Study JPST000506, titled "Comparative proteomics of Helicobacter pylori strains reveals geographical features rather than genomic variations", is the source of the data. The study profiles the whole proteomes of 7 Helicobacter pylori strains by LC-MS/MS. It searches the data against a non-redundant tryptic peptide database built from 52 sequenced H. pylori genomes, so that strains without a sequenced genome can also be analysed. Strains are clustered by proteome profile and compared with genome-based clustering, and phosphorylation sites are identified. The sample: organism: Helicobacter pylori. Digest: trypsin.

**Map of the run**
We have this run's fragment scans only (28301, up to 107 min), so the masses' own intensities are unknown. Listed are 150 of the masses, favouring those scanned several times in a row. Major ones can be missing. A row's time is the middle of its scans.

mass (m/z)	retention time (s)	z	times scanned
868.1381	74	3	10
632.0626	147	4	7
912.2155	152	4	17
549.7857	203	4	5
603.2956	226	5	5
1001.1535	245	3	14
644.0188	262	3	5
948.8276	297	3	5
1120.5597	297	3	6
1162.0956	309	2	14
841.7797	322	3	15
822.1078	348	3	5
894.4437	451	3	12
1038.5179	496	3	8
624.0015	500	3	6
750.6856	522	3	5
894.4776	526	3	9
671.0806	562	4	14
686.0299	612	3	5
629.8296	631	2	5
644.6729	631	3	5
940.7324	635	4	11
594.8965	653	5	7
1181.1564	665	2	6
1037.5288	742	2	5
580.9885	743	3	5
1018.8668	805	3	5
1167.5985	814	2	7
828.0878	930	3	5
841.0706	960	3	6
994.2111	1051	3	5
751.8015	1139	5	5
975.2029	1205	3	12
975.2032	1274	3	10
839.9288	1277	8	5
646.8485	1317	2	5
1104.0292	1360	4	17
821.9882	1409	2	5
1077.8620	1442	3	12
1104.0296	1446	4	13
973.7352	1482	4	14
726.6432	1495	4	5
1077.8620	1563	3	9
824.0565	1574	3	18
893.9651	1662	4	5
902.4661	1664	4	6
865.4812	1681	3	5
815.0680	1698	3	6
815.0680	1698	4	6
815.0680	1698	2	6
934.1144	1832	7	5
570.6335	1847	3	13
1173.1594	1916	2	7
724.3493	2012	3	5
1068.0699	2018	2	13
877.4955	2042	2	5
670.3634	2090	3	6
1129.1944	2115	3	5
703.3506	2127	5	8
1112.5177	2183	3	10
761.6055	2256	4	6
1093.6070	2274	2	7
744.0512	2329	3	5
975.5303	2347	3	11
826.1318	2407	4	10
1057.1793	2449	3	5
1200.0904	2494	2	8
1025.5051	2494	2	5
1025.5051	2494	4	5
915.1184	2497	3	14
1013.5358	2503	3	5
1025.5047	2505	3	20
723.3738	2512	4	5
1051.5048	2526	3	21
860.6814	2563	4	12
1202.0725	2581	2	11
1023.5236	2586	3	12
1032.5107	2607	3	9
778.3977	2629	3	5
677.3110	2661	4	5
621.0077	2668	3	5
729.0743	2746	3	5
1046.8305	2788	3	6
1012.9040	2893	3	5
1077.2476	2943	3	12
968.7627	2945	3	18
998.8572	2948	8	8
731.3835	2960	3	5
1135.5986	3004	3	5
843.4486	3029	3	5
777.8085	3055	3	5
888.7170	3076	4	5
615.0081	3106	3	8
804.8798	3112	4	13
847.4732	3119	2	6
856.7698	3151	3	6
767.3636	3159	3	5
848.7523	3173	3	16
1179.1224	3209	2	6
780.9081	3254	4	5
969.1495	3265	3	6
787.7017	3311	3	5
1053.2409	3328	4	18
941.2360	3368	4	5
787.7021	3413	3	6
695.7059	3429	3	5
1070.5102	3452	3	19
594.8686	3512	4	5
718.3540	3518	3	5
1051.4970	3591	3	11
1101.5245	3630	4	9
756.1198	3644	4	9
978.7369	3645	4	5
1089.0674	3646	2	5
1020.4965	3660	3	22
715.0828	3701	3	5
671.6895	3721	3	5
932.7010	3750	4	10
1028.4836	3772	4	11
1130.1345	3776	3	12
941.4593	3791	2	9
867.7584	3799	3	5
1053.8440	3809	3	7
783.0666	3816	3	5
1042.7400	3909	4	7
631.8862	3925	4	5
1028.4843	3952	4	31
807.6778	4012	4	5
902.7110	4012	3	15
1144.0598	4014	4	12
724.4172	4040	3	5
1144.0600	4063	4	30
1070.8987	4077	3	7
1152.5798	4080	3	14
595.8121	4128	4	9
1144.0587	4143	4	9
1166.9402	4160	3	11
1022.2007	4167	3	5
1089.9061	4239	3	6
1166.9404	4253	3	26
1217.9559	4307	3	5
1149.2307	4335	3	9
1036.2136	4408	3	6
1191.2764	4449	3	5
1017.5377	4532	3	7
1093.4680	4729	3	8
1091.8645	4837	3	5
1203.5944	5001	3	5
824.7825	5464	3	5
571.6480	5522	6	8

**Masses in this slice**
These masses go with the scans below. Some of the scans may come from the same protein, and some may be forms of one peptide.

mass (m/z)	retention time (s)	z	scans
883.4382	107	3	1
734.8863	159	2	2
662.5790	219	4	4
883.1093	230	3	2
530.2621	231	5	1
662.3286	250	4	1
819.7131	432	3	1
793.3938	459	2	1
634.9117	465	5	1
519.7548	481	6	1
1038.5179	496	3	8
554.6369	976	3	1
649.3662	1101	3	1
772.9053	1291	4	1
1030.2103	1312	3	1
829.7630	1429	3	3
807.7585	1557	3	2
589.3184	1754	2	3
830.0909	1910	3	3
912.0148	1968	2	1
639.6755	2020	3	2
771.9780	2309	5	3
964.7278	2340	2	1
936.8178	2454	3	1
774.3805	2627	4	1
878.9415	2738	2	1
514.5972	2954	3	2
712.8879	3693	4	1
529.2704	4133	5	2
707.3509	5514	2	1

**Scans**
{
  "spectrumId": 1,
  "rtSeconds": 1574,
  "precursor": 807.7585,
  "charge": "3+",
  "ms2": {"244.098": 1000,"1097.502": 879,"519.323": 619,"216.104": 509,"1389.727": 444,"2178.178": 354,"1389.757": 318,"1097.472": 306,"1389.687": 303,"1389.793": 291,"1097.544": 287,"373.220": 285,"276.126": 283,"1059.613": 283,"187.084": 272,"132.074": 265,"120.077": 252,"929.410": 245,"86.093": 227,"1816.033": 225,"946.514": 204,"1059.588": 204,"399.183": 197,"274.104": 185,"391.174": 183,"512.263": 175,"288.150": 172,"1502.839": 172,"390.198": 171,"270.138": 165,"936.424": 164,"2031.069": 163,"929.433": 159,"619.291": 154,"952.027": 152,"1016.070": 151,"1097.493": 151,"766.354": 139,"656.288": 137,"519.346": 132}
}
Assignment: GWFQSSLLIGC(cam)ILNNQAPFKK
ID confidence: possible
Not ruled out: GWFQSSLLLGC(cam)ILNNQAPFKK, possible
Peak labels, taking the likeliest candidate: 391.174 is b3, 519.323 is y4, 946.514 is y8, 952.027 is y17(2+), 1016.070 is y18(2+), 1059.588 is y9, 1389.727 is y12, 1502.839 is y13, 1816.033 is y16, 2031.069 is y18, 2178.178 is y19

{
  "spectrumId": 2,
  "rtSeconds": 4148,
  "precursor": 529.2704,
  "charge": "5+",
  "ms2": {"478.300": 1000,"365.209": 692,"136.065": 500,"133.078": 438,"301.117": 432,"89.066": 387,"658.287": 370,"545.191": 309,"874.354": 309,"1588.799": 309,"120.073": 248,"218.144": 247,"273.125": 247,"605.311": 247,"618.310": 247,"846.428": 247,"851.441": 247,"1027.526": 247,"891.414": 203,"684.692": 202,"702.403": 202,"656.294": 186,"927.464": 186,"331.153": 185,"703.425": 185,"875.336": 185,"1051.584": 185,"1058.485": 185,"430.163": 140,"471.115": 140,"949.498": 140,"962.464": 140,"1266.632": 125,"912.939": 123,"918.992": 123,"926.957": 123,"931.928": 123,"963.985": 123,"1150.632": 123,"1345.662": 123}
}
Assignment: HYEDLSEKISRVMTYAQLLFAK
ID confidence: probable
Peak labels: 478.300 is y4, 545.191 is b4, 618.310 is b15(3+), 658.287 is b5, 874.354 is b7, 926.957 is b15(2+), 927.464 is b15(2+) M+1, 962.464 is b16(2+), 1588.799 is b13

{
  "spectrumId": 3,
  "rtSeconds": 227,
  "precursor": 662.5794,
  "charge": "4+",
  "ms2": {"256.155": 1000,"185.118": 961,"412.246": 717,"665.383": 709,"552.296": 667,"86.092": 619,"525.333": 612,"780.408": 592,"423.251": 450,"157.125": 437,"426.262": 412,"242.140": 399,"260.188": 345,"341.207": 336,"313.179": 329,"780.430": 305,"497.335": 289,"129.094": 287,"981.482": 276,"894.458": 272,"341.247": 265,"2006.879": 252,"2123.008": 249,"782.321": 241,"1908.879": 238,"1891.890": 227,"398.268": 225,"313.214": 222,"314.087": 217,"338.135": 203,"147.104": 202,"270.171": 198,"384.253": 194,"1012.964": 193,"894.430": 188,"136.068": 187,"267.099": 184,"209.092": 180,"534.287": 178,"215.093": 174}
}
Assignment: LAALGVVDSEIAHEFNSNDLEYLK
ID confidence: probable
Peak labels: 423.251 is y3, 426.262 is b5, 525.333 is b6, 534.287 is y4-H2O, 552.296 is y4, 665.383 is y5, 780.408 is y6, 894.458 is y7, 981.482 is y8, 1891.890 is y16-NH3, 1908.879 is y16, 2006.879 is y17-NH3, 2123.008 is y18

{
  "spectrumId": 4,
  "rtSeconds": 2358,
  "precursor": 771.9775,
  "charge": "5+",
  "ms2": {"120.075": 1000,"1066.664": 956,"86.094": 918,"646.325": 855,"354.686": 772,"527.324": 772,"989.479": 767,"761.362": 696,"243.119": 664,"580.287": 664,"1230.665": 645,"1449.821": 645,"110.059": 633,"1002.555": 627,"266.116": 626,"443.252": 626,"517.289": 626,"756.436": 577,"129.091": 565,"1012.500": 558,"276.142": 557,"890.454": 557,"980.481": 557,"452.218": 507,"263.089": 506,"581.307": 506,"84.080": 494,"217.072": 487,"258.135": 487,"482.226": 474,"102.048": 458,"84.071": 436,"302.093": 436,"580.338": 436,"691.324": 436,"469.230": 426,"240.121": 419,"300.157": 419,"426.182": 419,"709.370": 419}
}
Assignment: KGVSAHQITTGEAC(cam)HLEASMIEGAFDLLKDEGALEK
ID confidence: possible
Peak labels: 84.080 is immonium K-NH3, 86.094 is immonium L/I, 300.157 is internal-IEG, 443.252 is y4-NH3, 517.289 is y5, 761.362 is y7, 980.481 is b19-H2O(2+), 989.479 is b19(2+), 1002.555 is y9, 1012.500 is y28(3+), 1230.665 is y11

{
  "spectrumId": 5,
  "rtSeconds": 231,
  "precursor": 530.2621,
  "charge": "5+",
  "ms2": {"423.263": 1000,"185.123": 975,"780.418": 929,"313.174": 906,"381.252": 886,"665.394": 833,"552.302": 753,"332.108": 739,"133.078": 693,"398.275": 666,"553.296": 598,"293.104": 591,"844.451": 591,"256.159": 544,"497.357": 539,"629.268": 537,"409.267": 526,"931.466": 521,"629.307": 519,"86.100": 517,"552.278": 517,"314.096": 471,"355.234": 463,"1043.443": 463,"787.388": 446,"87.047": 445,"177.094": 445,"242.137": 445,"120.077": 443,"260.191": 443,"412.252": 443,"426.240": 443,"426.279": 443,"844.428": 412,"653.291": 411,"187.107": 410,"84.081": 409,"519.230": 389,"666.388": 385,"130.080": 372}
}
The same neutral mass as scan 3, in a different charge state and at about the same time. Shared peaks include that scan's y4, y5 and y6.
Assignment: LAALGVVDSEIAHEFNSNDLEYLK
ID confidence: possible
Peak labels: 84.081 is immonium K-NH3, 86.100 is immonium L/I, 423.263 is y3, 426.279 is b5, 552.302 is y4, 665.394 is y5, 780.418 is y6

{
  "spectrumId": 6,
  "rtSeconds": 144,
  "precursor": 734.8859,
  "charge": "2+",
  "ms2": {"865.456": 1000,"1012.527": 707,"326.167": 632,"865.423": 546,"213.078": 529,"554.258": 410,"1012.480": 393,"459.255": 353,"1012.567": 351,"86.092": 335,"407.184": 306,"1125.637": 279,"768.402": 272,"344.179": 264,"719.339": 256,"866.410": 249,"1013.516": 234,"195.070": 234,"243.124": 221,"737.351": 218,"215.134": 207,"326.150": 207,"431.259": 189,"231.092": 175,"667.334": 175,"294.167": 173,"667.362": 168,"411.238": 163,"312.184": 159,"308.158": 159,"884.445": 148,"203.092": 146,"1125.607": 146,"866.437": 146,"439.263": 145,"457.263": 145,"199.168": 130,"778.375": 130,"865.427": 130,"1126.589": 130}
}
Assignment: ETLIFPTLFMEK
ID confidence: possible
Not ruled out: ETLIFPTIFMEK, possible
Peak labels, taking the likeliest candidate: 326.167 is b3-H2O, 344.179 is b3, 439.263 is b4-H2O, 457.263 is b4, 554.258 is y4, 667.362 is y5, 768.402 is y6, 865.456 is y7, 1012.527 is y8, 1125.607 is y9

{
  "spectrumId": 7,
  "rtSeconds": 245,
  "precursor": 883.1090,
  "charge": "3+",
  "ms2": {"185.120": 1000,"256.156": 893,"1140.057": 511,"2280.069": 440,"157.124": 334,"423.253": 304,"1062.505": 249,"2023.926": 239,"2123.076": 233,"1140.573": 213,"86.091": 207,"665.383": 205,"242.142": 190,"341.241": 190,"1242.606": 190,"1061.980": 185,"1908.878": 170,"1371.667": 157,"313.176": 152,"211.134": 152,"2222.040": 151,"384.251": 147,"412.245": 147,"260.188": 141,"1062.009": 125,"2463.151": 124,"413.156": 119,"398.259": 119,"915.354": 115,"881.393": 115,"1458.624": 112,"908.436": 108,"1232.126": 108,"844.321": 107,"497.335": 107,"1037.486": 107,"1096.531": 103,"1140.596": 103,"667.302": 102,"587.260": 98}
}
The same neutral mass as scan 3, at another charge and at about the same time. Recurring here: scan 3's y3, y5 and y16.
Assignment: LAALGVVDSEIAHEFNSNDLEYLK
ID confidence: probable
Peak labels: 423.253 is y3, 665.383 is y5, 1062.009 is y18(2+), 1062.505 is y18(2+) M+1, 1140.057 is y20(2+), 1232.126 is y22(2+), 1242.606 is y10, 1371.667 is y11, 1908.878 is y16, 2023.926 is y17, 2222.040 is y19

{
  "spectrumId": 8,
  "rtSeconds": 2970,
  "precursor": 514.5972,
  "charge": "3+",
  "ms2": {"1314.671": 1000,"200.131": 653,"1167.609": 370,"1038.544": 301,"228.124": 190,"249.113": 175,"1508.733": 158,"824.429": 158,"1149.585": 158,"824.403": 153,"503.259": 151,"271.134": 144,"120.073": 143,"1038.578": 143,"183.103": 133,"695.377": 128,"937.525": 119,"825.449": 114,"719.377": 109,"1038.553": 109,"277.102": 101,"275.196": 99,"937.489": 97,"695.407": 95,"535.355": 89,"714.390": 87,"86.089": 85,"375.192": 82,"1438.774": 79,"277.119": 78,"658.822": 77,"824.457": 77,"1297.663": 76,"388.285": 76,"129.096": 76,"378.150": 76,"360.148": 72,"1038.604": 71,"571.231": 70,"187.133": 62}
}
Assignment: NLFETIEC(cam)FLKK
ID confidence: confident
Peak labels: 388.285 is y3, 535.355 is y4, 714.390 is y11(2+), 824.429 is y6, 937.525 is y7, 1038.578 is y8, 1149.585 is y9-H2O, 1167.609 is y9, 1297.663 is y10-NH3, 1314.671 is y10

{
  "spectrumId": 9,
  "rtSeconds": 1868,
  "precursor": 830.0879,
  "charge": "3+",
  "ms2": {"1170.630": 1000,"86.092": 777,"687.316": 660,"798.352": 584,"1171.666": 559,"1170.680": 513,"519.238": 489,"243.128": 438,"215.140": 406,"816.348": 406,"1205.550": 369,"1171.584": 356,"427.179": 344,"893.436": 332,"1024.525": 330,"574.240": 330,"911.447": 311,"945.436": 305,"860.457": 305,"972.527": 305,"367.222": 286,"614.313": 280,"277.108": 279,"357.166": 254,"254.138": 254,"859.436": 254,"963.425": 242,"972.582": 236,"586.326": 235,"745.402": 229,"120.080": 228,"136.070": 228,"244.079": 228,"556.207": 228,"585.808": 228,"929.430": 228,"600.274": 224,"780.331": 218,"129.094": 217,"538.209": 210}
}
Assignment: EIDSEIELFEIPTINEN(deam)QIIK
ID confidence: possible
Not ruled out: EIDSEIELFEIPTINENQ(deam)IIK, unlikely
Peak labels, taking the likeliest candidate: 120.080 is immonium F, 215.140 is a2, 243.128 is b2, 427.179 is b4-H2O, 519.238 is internal-ELFE, 574.240 is b5, 585.808 is y10(2+), 687.316 is b6, 745.402 is y6, 798.352 is b7-H2O, 816.348 is b7, 859.436 is y7, 911.447 is b8-H2O, 929.430 is b8, 972.527 is y8, 1170.630 is y10, 1171.584 is y20-NH3(2+), 1205.550 is b10

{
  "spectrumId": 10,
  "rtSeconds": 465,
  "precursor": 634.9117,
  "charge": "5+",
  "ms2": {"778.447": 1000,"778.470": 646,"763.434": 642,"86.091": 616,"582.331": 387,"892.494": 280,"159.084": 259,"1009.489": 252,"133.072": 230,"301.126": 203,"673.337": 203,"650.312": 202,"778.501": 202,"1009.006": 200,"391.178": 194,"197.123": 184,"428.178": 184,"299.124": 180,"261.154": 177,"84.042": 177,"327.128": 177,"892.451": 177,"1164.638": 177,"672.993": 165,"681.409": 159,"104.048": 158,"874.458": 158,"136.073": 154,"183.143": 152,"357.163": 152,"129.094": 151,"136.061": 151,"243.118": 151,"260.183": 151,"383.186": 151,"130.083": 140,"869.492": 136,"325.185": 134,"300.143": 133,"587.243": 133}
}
Assignment: KGVSAH(cam)QITTGEAC(cam)HLEASMIEGAFDLLK
ID confidence: unlikely
Not ruled out: KGVSAHQITTGEAC(cam)H(cam)LEASMIEGAFDLLK, unlikely; K(cam)GVSAHQITTGEAC(cam)HLEASMIEGAFDLLK, unlikely; (cam)-KGVSAHQITTGEAC(cam)HLEASMIEGAFDLLK, unlikely
Peak labels, taking the likeliest candidate: 763.434 is y7, 874.458 is y8-H2O, 892.494 is y8, 1009.489 is b19-NH3(2+)

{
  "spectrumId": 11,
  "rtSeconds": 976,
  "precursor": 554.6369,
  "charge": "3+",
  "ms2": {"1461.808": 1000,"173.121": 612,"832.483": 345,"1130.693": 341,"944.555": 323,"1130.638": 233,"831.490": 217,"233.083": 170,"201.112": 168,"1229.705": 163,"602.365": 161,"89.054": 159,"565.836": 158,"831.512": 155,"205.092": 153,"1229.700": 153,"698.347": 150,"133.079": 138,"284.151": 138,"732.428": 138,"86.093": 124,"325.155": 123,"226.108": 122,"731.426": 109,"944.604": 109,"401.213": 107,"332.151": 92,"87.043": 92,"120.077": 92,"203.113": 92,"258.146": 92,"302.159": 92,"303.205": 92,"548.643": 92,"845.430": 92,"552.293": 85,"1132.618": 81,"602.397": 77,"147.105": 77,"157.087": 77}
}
Assignment: SLTMVWLTQWLRK
ID confidence: confident
Peak labels: 401.213 is internal-WLT, 548.643 is p-H2O(3+), 565.836 is y8(2+), 602.365 is y4, 831.490 is y6, 944.555 is y7, 1130.638 is y8, 1229.705 is y9, 1461.808 is y11

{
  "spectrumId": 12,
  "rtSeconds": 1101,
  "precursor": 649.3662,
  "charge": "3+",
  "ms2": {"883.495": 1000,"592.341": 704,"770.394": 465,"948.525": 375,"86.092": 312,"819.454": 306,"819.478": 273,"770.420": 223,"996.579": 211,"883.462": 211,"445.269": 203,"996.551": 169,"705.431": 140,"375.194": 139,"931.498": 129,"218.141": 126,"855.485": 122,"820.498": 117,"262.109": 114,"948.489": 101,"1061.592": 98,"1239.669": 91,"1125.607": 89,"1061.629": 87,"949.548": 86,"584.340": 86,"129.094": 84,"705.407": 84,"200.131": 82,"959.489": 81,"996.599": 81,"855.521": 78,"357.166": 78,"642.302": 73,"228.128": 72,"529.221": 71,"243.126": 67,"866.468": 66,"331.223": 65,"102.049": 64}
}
Assignment: KIINDEGLLENIFNLAK at M+2
ID confidence: confident
Peak labels: 445.269 is y4, 584.340 is b5, 592.341 is y5, 705.431 is y6, 770.394 is b7, 819.478 is y7, 866.468 is b8-NH3, 883.495 is b8, 931.498 is y8-NH3, 948.525 is y8, 996.579 is b9, 1061.592 is y9, 1125.607 is b10, 1239.669 is b11

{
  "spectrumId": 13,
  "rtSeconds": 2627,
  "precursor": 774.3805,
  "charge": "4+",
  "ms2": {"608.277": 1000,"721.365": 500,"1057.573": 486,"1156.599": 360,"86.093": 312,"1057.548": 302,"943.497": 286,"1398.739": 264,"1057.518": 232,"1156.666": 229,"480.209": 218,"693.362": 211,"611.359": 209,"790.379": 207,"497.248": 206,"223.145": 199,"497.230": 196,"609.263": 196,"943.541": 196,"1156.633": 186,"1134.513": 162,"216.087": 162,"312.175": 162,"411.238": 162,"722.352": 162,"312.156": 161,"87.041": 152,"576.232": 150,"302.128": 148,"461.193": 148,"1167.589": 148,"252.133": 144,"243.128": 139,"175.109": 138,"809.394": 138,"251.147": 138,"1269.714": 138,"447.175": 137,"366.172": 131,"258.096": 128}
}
Assignment: no peptide assigned

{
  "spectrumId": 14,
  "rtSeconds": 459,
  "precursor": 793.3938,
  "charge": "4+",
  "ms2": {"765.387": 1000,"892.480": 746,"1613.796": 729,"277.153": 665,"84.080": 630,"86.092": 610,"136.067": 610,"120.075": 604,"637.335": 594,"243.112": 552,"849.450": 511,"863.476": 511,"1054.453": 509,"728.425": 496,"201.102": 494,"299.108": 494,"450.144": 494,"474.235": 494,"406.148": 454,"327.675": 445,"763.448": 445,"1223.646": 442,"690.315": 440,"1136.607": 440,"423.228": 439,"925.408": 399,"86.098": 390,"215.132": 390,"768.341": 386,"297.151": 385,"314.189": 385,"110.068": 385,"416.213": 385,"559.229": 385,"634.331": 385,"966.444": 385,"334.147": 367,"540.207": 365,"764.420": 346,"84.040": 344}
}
Assignment: (cam)-KGVSAHQITTGEAC(cam)HLEASMIEGAFDLLK
ID confidence: unlikely
Not ruled out: KGVSAH(cam)QITTGEAC(cam)HLEASMIEGAFDLLK, unlikely; K(cam)GVSAHQITTGEAC(cam)HLEASMIEGAFDLLK, unlikely
Peak labels, taking the likeliest candidate: 84.080 is immonium K-NH3, 86.098 is immonium L/I, 637.335 is b6, 763.448 is y7, 765.387 is b7, 892.480 is y8, 1136.607 is y10, 1223.646 is y11

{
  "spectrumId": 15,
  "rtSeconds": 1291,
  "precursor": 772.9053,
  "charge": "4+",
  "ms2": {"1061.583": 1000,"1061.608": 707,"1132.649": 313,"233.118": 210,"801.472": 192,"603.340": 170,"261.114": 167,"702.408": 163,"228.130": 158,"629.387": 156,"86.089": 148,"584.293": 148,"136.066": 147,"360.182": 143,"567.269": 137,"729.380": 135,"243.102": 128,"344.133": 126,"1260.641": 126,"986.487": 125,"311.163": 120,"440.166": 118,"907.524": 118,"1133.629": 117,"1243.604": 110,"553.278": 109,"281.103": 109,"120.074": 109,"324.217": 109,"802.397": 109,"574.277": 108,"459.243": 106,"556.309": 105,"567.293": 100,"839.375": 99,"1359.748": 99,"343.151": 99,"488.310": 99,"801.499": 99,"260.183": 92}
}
Assignment: GALNEVPIIYNQTSTQNIAPYVVDEVLK
ID confidence: probable
Peak labels: 488.310 is y4, 556.309 is a6, 567.269 is b6-NH3, 584.293 is b6, 603.340 is y5, 702.408 is y6, 801.472 is y7, 907.524 is b9, 1061.583 is y9, 1359.748 is y12

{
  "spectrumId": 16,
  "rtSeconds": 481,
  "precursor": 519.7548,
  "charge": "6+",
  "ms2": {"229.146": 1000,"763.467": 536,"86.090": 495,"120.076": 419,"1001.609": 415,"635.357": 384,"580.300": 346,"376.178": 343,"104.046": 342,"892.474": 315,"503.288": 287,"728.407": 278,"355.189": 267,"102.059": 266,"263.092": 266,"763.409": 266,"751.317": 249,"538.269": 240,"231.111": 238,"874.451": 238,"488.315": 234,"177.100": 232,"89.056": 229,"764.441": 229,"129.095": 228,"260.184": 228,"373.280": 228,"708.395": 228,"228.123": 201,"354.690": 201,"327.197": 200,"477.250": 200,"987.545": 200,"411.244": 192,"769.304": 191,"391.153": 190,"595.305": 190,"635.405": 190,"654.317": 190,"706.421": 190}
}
Assignment: KGVSAHQITTGEAC(cam)HLEASMIEGAFDLLK
ID confidence: possible
Peak labels: 354.690 is b7(2+), 373.280 is y3, 488.315 is y4, 503.288 is y9(2+), 706.421 is y6, 874.451 is y8-H2O, 892.474 is y8, 987.545 is y9-H2O

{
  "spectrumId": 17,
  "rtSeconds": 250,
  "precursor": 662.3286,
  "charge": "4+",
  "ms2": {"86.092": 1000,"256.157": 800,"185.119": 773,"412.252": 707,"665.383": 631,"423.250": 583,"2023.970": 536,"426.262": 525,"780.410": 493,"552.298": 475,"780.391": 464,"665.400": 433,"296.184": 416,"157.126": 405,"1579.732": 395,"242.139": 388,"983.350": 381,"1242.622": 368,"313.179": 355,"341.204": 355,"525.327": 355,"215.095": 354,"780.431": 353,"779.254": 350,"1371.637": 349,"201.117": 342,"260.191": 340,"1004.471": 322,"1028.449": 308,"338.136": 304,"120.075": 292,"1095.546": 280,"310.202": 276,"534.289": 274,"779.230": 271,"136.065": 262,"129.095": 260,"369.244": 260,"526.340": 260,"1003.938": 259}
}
Assignment: LAALGVVDNAITHEFNSNDLEYLK
ID confidence: probable
Peak labels: 369.244 is b4, 534.289 is y4-H2O, 552.298 is y4, 665.383 is y5, 780.410 is y6, 1095.546 is y9, 1242.622 is y10, 1371.637 is y11

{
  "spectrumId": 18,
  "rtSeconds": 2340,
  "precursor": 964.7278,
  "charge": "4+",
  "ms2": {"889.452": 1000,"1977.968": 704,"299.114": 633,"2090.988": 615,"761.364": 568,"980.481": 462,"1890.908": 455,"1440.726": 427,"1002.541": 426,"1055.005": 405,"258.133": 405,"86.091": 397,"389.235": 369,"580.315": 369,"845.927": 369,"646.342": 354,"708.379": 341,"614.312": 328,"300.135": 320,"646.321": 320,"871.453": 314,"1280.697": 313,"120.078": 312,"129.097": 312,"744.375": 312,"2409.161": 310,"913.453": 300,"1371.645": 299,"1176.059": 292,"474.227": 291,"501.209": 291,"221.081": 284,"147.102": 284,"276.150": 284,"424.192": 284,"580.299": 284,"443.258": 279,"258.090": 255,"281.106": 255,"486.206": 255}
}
Assignment: KGVSAHQITTGEAC(cam)HLEASMIEGAFDLLKDEGALEK
ID confidence: probable
Peak labels: 120.078 is immonium F, 389.235 is y3, 424.192 is internal-SAHQ, 443.258 is b5, 580.315 is b6, 646.342 is y6, 708.379 is b7, 761.364 is y7, 845.927 is b16(2+), 871.453 is y8-H2O, 889.452 is y8, 980.481 is b19-H2O(2+), 1002.541 is y9, 1055.005 is b20(2+), 1176.059 is b22(2+), 1890.908 is b18, 1977.968 is b19, 2090.988 is b20-H2O

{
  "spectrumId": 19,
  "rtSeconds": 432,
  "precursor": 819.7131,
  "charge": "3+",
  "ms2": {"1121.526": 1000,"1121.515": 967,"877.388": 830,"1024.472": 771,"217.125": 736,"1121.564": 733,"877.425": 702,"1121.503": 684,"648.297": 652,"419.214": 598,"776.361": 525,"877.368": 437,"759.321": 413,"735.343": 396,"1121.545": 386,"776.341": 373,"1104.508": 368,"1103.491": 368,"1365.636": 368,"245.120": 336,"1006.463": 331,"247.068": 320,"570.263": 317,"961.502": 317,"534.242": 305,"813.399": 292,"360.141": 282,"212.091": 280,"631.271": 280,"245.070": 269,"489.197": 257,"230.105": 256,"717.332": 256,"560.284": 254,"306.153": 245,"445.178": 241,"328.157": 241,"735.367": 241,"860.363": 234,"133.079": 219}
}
Assignment: ATTQWFILMDEPFTQNDGSQK
ID confidence: probable
Peak labels: 489.197 is internal-LMDE, 534.242 is y5, 570.263 is b5-H2O, 631.271 is y6-NH3, 648.297 is y6, 717.332 is b6-H2O, 735.343 is b6, 759.321 is y7-NH3, 776.361 is y7, 860.363 is y8-NH3, 877.388 is y8, 961.502 is b8, 1006.463 is y9-H2O, 1024.472 is y9, 1103.491 is y10-H2O, 1104.508 is y10-NH3, 1121.526 is y10

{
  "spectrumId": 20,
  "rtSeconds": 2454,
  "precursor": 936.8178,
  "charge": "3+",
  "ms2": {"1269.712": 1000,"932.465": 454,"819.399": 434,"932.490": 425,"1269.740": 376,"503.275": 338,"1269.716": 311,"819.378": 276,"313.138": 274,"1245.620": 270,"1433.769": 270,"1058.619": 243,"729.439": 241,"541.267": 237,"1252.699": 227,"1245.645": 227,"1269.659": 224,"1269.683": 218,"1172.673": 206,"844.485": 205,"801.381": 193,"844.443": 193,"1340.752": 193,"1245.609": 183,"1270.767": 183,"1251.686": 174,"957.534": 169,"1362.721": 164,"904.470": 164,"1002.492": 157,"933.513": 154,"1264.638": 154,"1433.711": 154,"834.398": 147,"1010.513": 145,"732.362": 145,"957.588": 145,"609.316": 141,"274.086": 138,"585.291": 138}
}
Assignment: SSLGLIYDLPFSVM(ox)PNTLDLINELK
ID confidence: probable
Peak labels: 503.275 is y4, 541.267 is internal-PNTLD, 729.439 is y6, 844.485 is y7, 1058.619 is y9, 1172.673 is y10, 1251.686 is y11-H2O, 1252.699 is y11-NH3, 1269.712 is y11

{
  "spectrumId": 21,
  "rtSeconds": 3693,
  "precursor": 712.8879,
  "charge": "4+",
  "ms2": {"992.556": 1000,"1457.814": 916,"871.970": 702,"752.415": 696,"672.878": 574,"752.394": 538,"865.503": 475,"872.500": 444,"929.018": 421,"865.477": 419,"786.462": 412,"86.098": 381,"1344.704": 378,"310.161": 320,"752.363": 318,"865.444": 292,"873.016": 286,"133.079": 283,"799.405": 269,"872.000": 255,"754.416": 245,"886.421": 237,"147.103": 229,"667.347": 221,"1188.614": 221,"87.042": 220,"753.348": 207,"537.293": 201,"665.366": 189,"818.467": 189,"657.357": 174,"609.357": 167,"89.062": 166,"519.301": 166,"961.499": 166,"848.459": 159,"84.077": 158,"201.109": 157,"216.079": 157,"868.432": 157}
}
Assignment: KGIQDLERLYQLLGDLQISQNLYK
ID confidence: probable
Peak labels: 86.098 is immonium L/I, 537.293 is y4, 665.366 is y5, 672.878 is b11(2+), 752.394 is y6, 848.459 is y7-NH3, 865.477 is y7, 871.970 is b15(2+), 992.556 is b17(2+), 1344.704 is b11, 1457.814 is b12

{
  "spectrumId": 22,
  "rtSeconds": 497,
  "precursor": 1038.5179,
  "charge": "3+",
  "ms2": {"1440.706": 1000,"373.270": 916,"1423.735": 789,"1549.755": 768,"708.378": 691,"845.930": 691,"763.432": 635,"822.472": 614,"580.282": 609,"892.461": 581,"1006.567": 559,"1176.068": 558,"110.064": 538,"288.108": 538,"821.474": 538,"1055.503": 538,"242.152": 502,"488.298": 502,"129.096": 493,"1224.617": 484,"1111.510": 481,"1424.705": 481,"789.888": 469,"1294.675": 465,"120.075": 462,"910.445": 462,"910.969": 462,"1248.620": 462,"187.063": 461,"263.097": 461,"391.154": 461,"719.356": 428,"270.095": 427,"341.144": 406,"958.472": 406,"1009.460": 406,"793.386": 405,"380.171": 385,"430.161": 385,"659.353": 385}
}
Against scan 18, this peptide measures about 742.35 Da lighter. Recurring here: scan 18's b7, b16(2+) and b22(2+).
Assignment: KGVSAHQITTGEAC(cam)HLEASMIEGAFDLLK
ID confidence: probable
Peak labels: 488.298 is y4, 708.378 is b7, 763.432 is y7, 821.474 is b8, 845.930 is b16(2+), 892.461 is y8, 910.445 is b17(2+), 1176.068 is b22(2+), 1294.675 is y12, 1423.735 is y13, 1440.706 is b14

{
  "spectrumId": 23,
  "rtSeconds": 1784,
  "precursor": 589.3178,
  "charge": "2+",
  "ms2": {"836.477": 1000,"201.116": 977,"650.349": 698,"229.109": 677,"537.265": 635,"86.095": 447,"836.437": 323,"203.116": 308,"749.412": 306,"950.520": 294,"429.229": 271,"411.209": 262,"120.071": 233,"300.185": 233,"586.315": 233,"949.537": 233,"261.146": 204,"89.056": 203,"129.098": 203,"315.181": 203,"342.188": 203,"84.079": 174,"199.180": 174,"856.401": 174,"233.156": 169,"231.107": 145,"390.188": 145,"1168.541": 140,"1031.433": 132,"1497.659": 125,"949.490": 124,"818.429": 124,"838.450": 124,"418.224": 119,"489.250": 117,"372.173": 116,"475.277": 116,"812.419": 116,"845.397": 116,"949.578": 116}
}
Assignment: DLLSVLFENK
ID confidence: confident
Peak labels: 86.095 is immonium L/I, 429.229 is b4, 475.277 is y8(2+), 537.265 is y4, 650.349 is y5, 749.412 is y6, 818.429 is y7-H2O, 836.437 is y7, 949.537 is y8

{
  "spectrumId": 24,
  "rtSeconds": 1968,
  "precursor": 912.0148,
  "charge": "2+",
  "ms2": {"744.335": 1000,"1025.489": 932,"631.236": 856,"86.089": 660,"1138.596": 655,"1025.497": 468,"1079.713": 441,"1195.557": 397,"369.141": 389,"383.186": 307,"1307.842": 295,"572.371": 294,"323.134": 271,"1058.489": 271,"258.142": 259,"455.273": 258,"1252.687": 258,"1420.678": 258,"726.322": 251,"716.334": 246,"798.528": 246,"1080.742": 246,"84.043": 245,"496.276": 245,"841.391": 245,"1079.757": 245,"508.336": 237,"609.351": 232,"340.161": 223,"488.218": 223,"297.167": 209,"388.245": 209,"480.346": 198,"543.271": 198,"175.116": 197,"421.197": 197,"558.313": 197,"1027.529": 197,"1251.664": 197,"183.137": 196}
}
Assignment: SGSHFDLPIALLIALQK
ID confidence: probable
Peak labels: 84.043 is immonium Q-NH3, 258.142 is y2-NH3, 421.197 is b8(2+), 572.371 is y5, 631.236 is b6, 716.334 is a7, 726.322 is b7-H2O, 744.335 is b7, 841.391 is b8, 1025.497 is b10, 1079.713 is y10, 1138.596 is b11, 1251.664 is b12, 1307.842 is y12

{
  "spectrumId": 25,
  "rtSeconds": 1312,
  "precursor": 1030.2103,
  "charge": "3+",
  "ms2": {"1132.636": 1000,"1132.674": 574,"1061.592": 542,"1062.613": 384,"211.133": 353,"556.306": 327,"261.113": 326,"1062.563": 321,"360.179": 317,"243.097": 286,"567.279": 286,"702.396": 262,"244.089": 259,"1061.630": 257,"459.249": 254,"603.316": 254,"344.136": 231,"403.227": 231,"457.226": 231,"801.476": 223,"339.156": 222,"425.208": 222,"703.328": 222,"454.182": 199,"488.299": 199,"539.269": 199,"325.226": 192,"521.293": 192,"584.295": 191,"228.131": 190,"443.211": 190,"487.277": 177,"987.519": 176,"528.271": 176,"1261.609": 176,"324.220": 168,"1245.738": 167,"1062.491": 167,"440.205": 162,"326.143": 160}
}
The same neutral mass as scan 15, in a different charge state and at about the same time. Shared peaks include that scan's b6, y4, y6, y7 and y9.
Assignment: GALNEVPIIYNQTSTQNIAPYVVDEVLK
ID confidence: possible
Peak labels: 443.211 is internal-VVDE, 457.226 is internal-DEVL, 488.299 is y4, 556.306 is a6, 567.279 is b6-NH3, 584.295 is b6, 702.396 is y6, 703.328 is internal-PYVVDE, 801.476 is y7, 987.519 is y26(3+), 1061.592 is y9, 1132.636 is y10

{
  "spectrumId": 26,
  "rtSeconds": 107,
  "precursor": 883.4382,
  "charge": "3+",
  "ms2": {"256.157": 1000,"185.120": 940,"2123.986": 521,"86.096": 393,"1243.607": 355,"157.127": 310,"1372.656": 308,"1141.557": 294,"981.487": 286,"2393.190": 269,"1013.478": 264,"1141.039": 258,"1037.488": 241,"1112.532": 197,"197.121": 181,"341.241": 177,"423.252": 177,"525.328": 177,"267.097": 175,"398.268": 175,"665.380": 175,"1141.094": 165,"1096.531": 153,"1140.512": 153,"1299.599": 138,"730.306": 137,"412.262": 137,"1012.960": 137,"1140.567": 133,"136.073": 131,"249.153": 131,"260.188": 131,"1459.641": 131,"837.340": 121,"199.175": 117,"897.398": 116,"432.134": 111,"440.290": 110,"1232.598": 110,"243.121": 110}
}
Relative to scan 7, this peptide measures about 0.99 Da heavier. Shared peaks include scan 7's y3 and y5. Shifted by that mass, divided by the ion's charge: scan 7's y10 to 1243.607, y22(2+) to 1232.598.
Assignment: LAALGVVDSEIAHEFN(deam)SNDLEYLK
ID confidence: probable
Peak labels: 86.096 is immonium L/I, 136.073 is immonium Y, 423.252 is y3, 432.134 is internal-N(deam)SND, 665.380 is y5, 981.487 is y8, 1012.960 is y17(2+), 1096.531 is y9, 1232.598 is y22(2+), 1243.607 is y10, 2123.986 is y18, 2393.190 is y21

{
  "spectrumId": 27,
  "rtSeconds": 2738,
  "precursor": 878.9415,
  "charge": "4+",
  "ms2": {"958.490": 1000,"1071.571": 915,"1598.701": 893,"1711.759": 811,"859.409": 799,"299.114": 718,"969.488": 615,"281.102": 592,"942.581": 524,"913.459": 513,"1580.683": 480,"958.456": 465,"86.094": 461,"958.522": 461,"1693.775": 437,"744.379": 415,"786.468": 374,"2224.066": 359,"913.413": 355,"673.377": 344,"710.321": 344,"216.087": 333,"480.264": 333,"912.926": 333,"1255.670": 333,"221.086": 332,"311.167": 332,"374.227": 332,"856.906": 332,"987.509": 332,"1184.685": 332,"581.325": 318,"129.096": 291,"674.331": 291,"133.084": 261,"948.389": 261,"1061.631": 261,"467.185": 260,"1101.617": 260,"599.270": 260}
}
Assignment: KQGVLNMDTPLTTAETASVFSEMLFFEHLKK
ID confidence: possible
Peak labels: 86.094 is immonium L/I, 958.490 is y25(3+), 969.488 is b9-H2O, 987.509 is b9, 1061.631 is y8

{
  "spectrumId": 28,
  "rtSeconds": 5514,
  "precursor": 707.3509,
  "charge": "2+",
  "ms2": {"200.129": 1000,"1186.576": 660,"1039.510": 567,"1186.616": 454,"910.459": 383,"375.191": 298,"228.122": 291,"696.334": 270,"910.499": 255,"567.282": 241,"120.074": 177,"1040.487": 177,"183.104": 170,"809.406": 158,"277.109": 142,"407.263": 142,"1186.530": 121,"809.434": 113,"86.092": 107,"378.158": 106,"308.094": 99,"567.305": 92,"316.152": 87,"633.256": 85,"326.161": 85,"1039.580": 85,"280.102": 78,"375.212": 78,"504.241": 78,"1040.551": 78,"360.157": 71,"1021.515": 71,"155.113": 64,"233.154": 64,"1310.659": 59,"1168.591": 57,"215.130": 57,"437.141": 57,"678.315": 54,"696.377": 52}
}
Against scan 8, the neutral mass is about 128.08 Da lighter. Moved by the same mass: scan 8's y4 to 407.263 (y3 here), y6 to 696.334 (y5 here), y7 to 809.434 (y6 here), y9 to 1039.510 (y8 here), y10 to 1186.576 (y9 here).
Assignment: NLFETIEC(cam)FLK
ID confidence: confident
Peak labels: 407.263 is y3, 504.241 is b4, 567.305 is y4, 678.315 is y5-H2O, 696.334 is y5, 809.434 is y6, 910.459 is y7, 1021.515 is y8-H2O, 1039.510 is y8, 1186.576 is y9

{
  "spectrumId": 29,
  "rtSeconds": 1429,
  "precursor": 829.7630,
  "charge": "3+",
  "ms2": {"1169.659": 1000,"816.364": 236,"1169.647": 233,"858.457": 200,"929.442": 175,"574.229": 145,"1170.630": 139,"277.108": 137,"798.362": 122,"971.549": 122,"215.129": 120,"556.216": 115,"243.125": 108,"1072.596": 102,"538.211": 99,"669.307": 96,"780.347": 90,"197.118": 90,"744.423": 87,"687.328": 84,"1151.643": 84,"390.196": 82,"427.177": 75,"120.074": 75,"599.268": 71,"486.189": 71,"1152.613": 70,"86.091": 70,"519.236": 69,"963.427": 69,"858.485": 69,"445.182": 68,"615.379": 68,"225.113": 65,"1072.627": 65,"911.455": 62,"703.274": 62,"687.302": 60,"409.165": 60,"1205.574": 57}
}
Assignment: EIDSEIELFEIPTINENQIIK
ID confidence: confident
Peak labels: 427.177 is b4-H2O, 486.189 is internal-NENQ, 556.216 is b5-H2O, 574.229 is b5, 615.379 is y5, 669.307 is b6-H2O, 687.328 is b6, 744.423 is y6, 798.362 is b7-H2O, 816.364 is b7, 858.457 is y7, 929.442 is b8, 971.549 is y8, 1072.596 is y9, 1151.643 is y10-H2O, 1152.613 is y10-NH3, 1169.647 is y10, 1170.630 is y20-H2O(2+)

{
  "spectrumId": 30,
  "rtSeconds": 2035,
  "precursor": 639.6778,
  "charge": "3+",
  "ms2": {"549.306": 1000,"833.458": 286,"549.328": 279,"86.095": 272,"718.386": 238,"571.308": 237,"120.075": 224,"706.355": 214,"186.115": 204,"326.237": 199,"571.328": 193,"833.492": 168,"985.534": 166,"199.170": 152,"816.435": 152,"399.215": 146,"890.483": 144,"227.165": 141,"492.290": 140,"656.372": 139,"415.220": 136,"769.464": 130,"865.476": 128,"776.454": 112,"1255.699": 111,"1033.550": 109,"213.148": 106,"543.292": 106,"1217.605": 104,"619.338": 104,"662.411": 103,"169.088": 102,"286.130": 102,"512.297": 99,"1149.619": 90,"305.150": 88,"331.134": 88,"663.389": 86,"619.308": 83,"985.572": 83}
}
Assignment: LLVLC(cam)GITDVGNIGGIFR
ID confidence: probable
Peak labels: 86.095 is immonium L/I, 326.237 is b3, 492.290 is y4, 549.306 is y5, 656.372 is b6, 662.411 is y6, 769.464 is b7, 776.454 is y7, 816.435 is y8-NH3, 833.458 is y8, 985.534 is b9

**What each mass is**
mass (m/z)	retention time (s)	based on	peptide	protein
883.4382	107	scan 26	LAALGVVDSEIAHEFN(deam)SNDLEYLK	a variant or close relative of ileS
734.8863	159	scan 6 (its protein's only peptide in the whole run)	ETLIFPTLFMEK (I or L uncertain)	N-acetyltransferase 8-like protein (A0A7G1HP29) (rests on one peptide)
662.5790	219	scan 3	LAALGVVDSEIAHEFNSNDLEYLK	a variant or close relative of ileS
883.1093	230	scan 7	LAALGVVDSEIAHEFNSNDLEYLK	a variant or close relative of ileS
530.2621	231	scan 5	LAALGVVDSEIAHEFNSNDLEYLK (uncertain)	a variant or close relative of ileS, if the peptide is right
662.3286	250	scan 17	LAALGVVDNAITHEFNSNDLEYLK	a variant or close relative of ileS
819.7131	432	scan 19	ATTQWFILMDEPFTQNDGSQK	a variant or close relative of ileS
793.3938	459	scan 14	(cam)-KGVSAHQITTGEAC(cam)HLEASMIEGAFDLLK (only a guess)	hypB, if the peptide is right
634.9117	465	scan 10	KGVSAH(cam)QITTGEAC(cam)HLEASMIEGAFDLLK (only a guess)	hypB, if the peptide is right
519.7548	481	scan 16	KGVSAHQITTGEAC(cam)HLEASMIEGAFDLLK (uncertain)	hypB, if the peptide is right
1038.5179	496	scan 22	KGVSAHQITTGEAC(cam)HLEASMIEGAFDLLK	hypB
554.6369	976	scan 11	SLTMVWLTQWLRK	a variant or close relative of Type I restriction enzyme endonuclease subunit (A0A1Q9JAQ3)
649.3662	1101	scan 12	KIINDEGLLENIFNLAK at M+2	Type I restriction enzyme endonuclease subunit (A0A1Q9JAQ3)
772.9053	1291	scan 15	GALNEVPIIYNQTSTQNIAPYVVDEVLK	pbp1
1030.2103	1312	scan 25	GALNEVPIIYNQTSTQNIAPYVVDEVLK (uncertain)	pbp1, if the peptide is right
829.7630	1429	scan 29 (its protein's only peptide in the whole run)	EIDSEIELFEIPTINENQIIK	rhpA (rests on one peptide)
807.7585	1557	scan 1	GWFQSSLLIGC(cam)ILNNQAPFKK (I or L uncertain)	a variant or close relative of ileS
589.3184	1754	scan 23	DLLSVLFENK	a variant or close relative of Type I restriction enzyme endonuclease subunit (A0A1Q9JAQ3)
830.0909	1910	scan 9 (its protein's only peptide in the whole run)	EIDSEIELFEIPTINEN(deam)QIIK (only a guess)	rhpA, if the peptide is right (rests on one peptide)
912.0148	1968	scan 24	SGSHFDLPIALLIALQK	YifB family Mg chelatase-like AAA ATPase (A0A7K1P0C2)
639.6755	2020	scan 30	LLVLC(cam)GITDVGNIGGIFR	rlmB
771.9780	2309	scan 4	KGVSAHQITTGEAC(cam)HLEASMIEGAFDLLKDEGALEK (uncertain)	hypB, if the peptide is right
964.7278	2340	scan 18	KGVSAHQITTGEAC(cam)HLEASMIEGAFDLLKDEGALEK	hypB
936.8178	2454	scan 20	SSLGLIYDLPFSVM(ox)PNTLDLINELK	a variant or close relative of rlmB
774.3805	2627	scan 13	not assigned	-
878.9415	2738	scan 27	KQGVLNMDTPLTTAETASVFSEMLFFEHLKK (uncertain)	M3 family oligoendopeptidase (A0A7K1NZH6), if the peptide is right
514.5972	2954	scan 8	NLFETIEC(cam)FLKK	Type I restriction enzyme endonuclease subunit (A0A1Q9JAQ3)
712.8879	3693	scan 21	KGIQDLERLYQLLGDLQISQNLYK	hisS
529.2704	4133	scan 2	HYEDLSEKISRVMTYAQLLFAK	M3 family oligoendopeptidase (A0A7K1NZH6)
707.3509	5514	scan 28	NLFETIEC(cam)FLK	Type I restriction enzyme endonuclease subunit (A0A1Q9JAQ3)

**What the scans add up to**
- Scans 1, 3, 7, 17, 19 and 26: 4 peptides of Isoleucine--tRNA ligase (ileS, P56456) or of its close relatives. Scan 5 may belong here too.
- Scans 8, 11, 12, 23 and 28: 5 peptides of Type I restriction enzyme endonuclease subunit (BIZ48_02105, A0A1Q9JAQ3) or of its close relatives.
- Scans 18 and 22: 2 peptides of Hydrogenase/urease maturation factor HypB (hypB, O25560). These scans cover residues 93-128 of its 242 residues. Scans 4, 10, 14 and 16 may belong here too.
- Scans 20 and 30: 2 peptides of 23S rRNA (Guanosine(2251)-2'-O)-methyltransferase RlmB (rlmB, A0AAE7P4K0) or of its close relatives.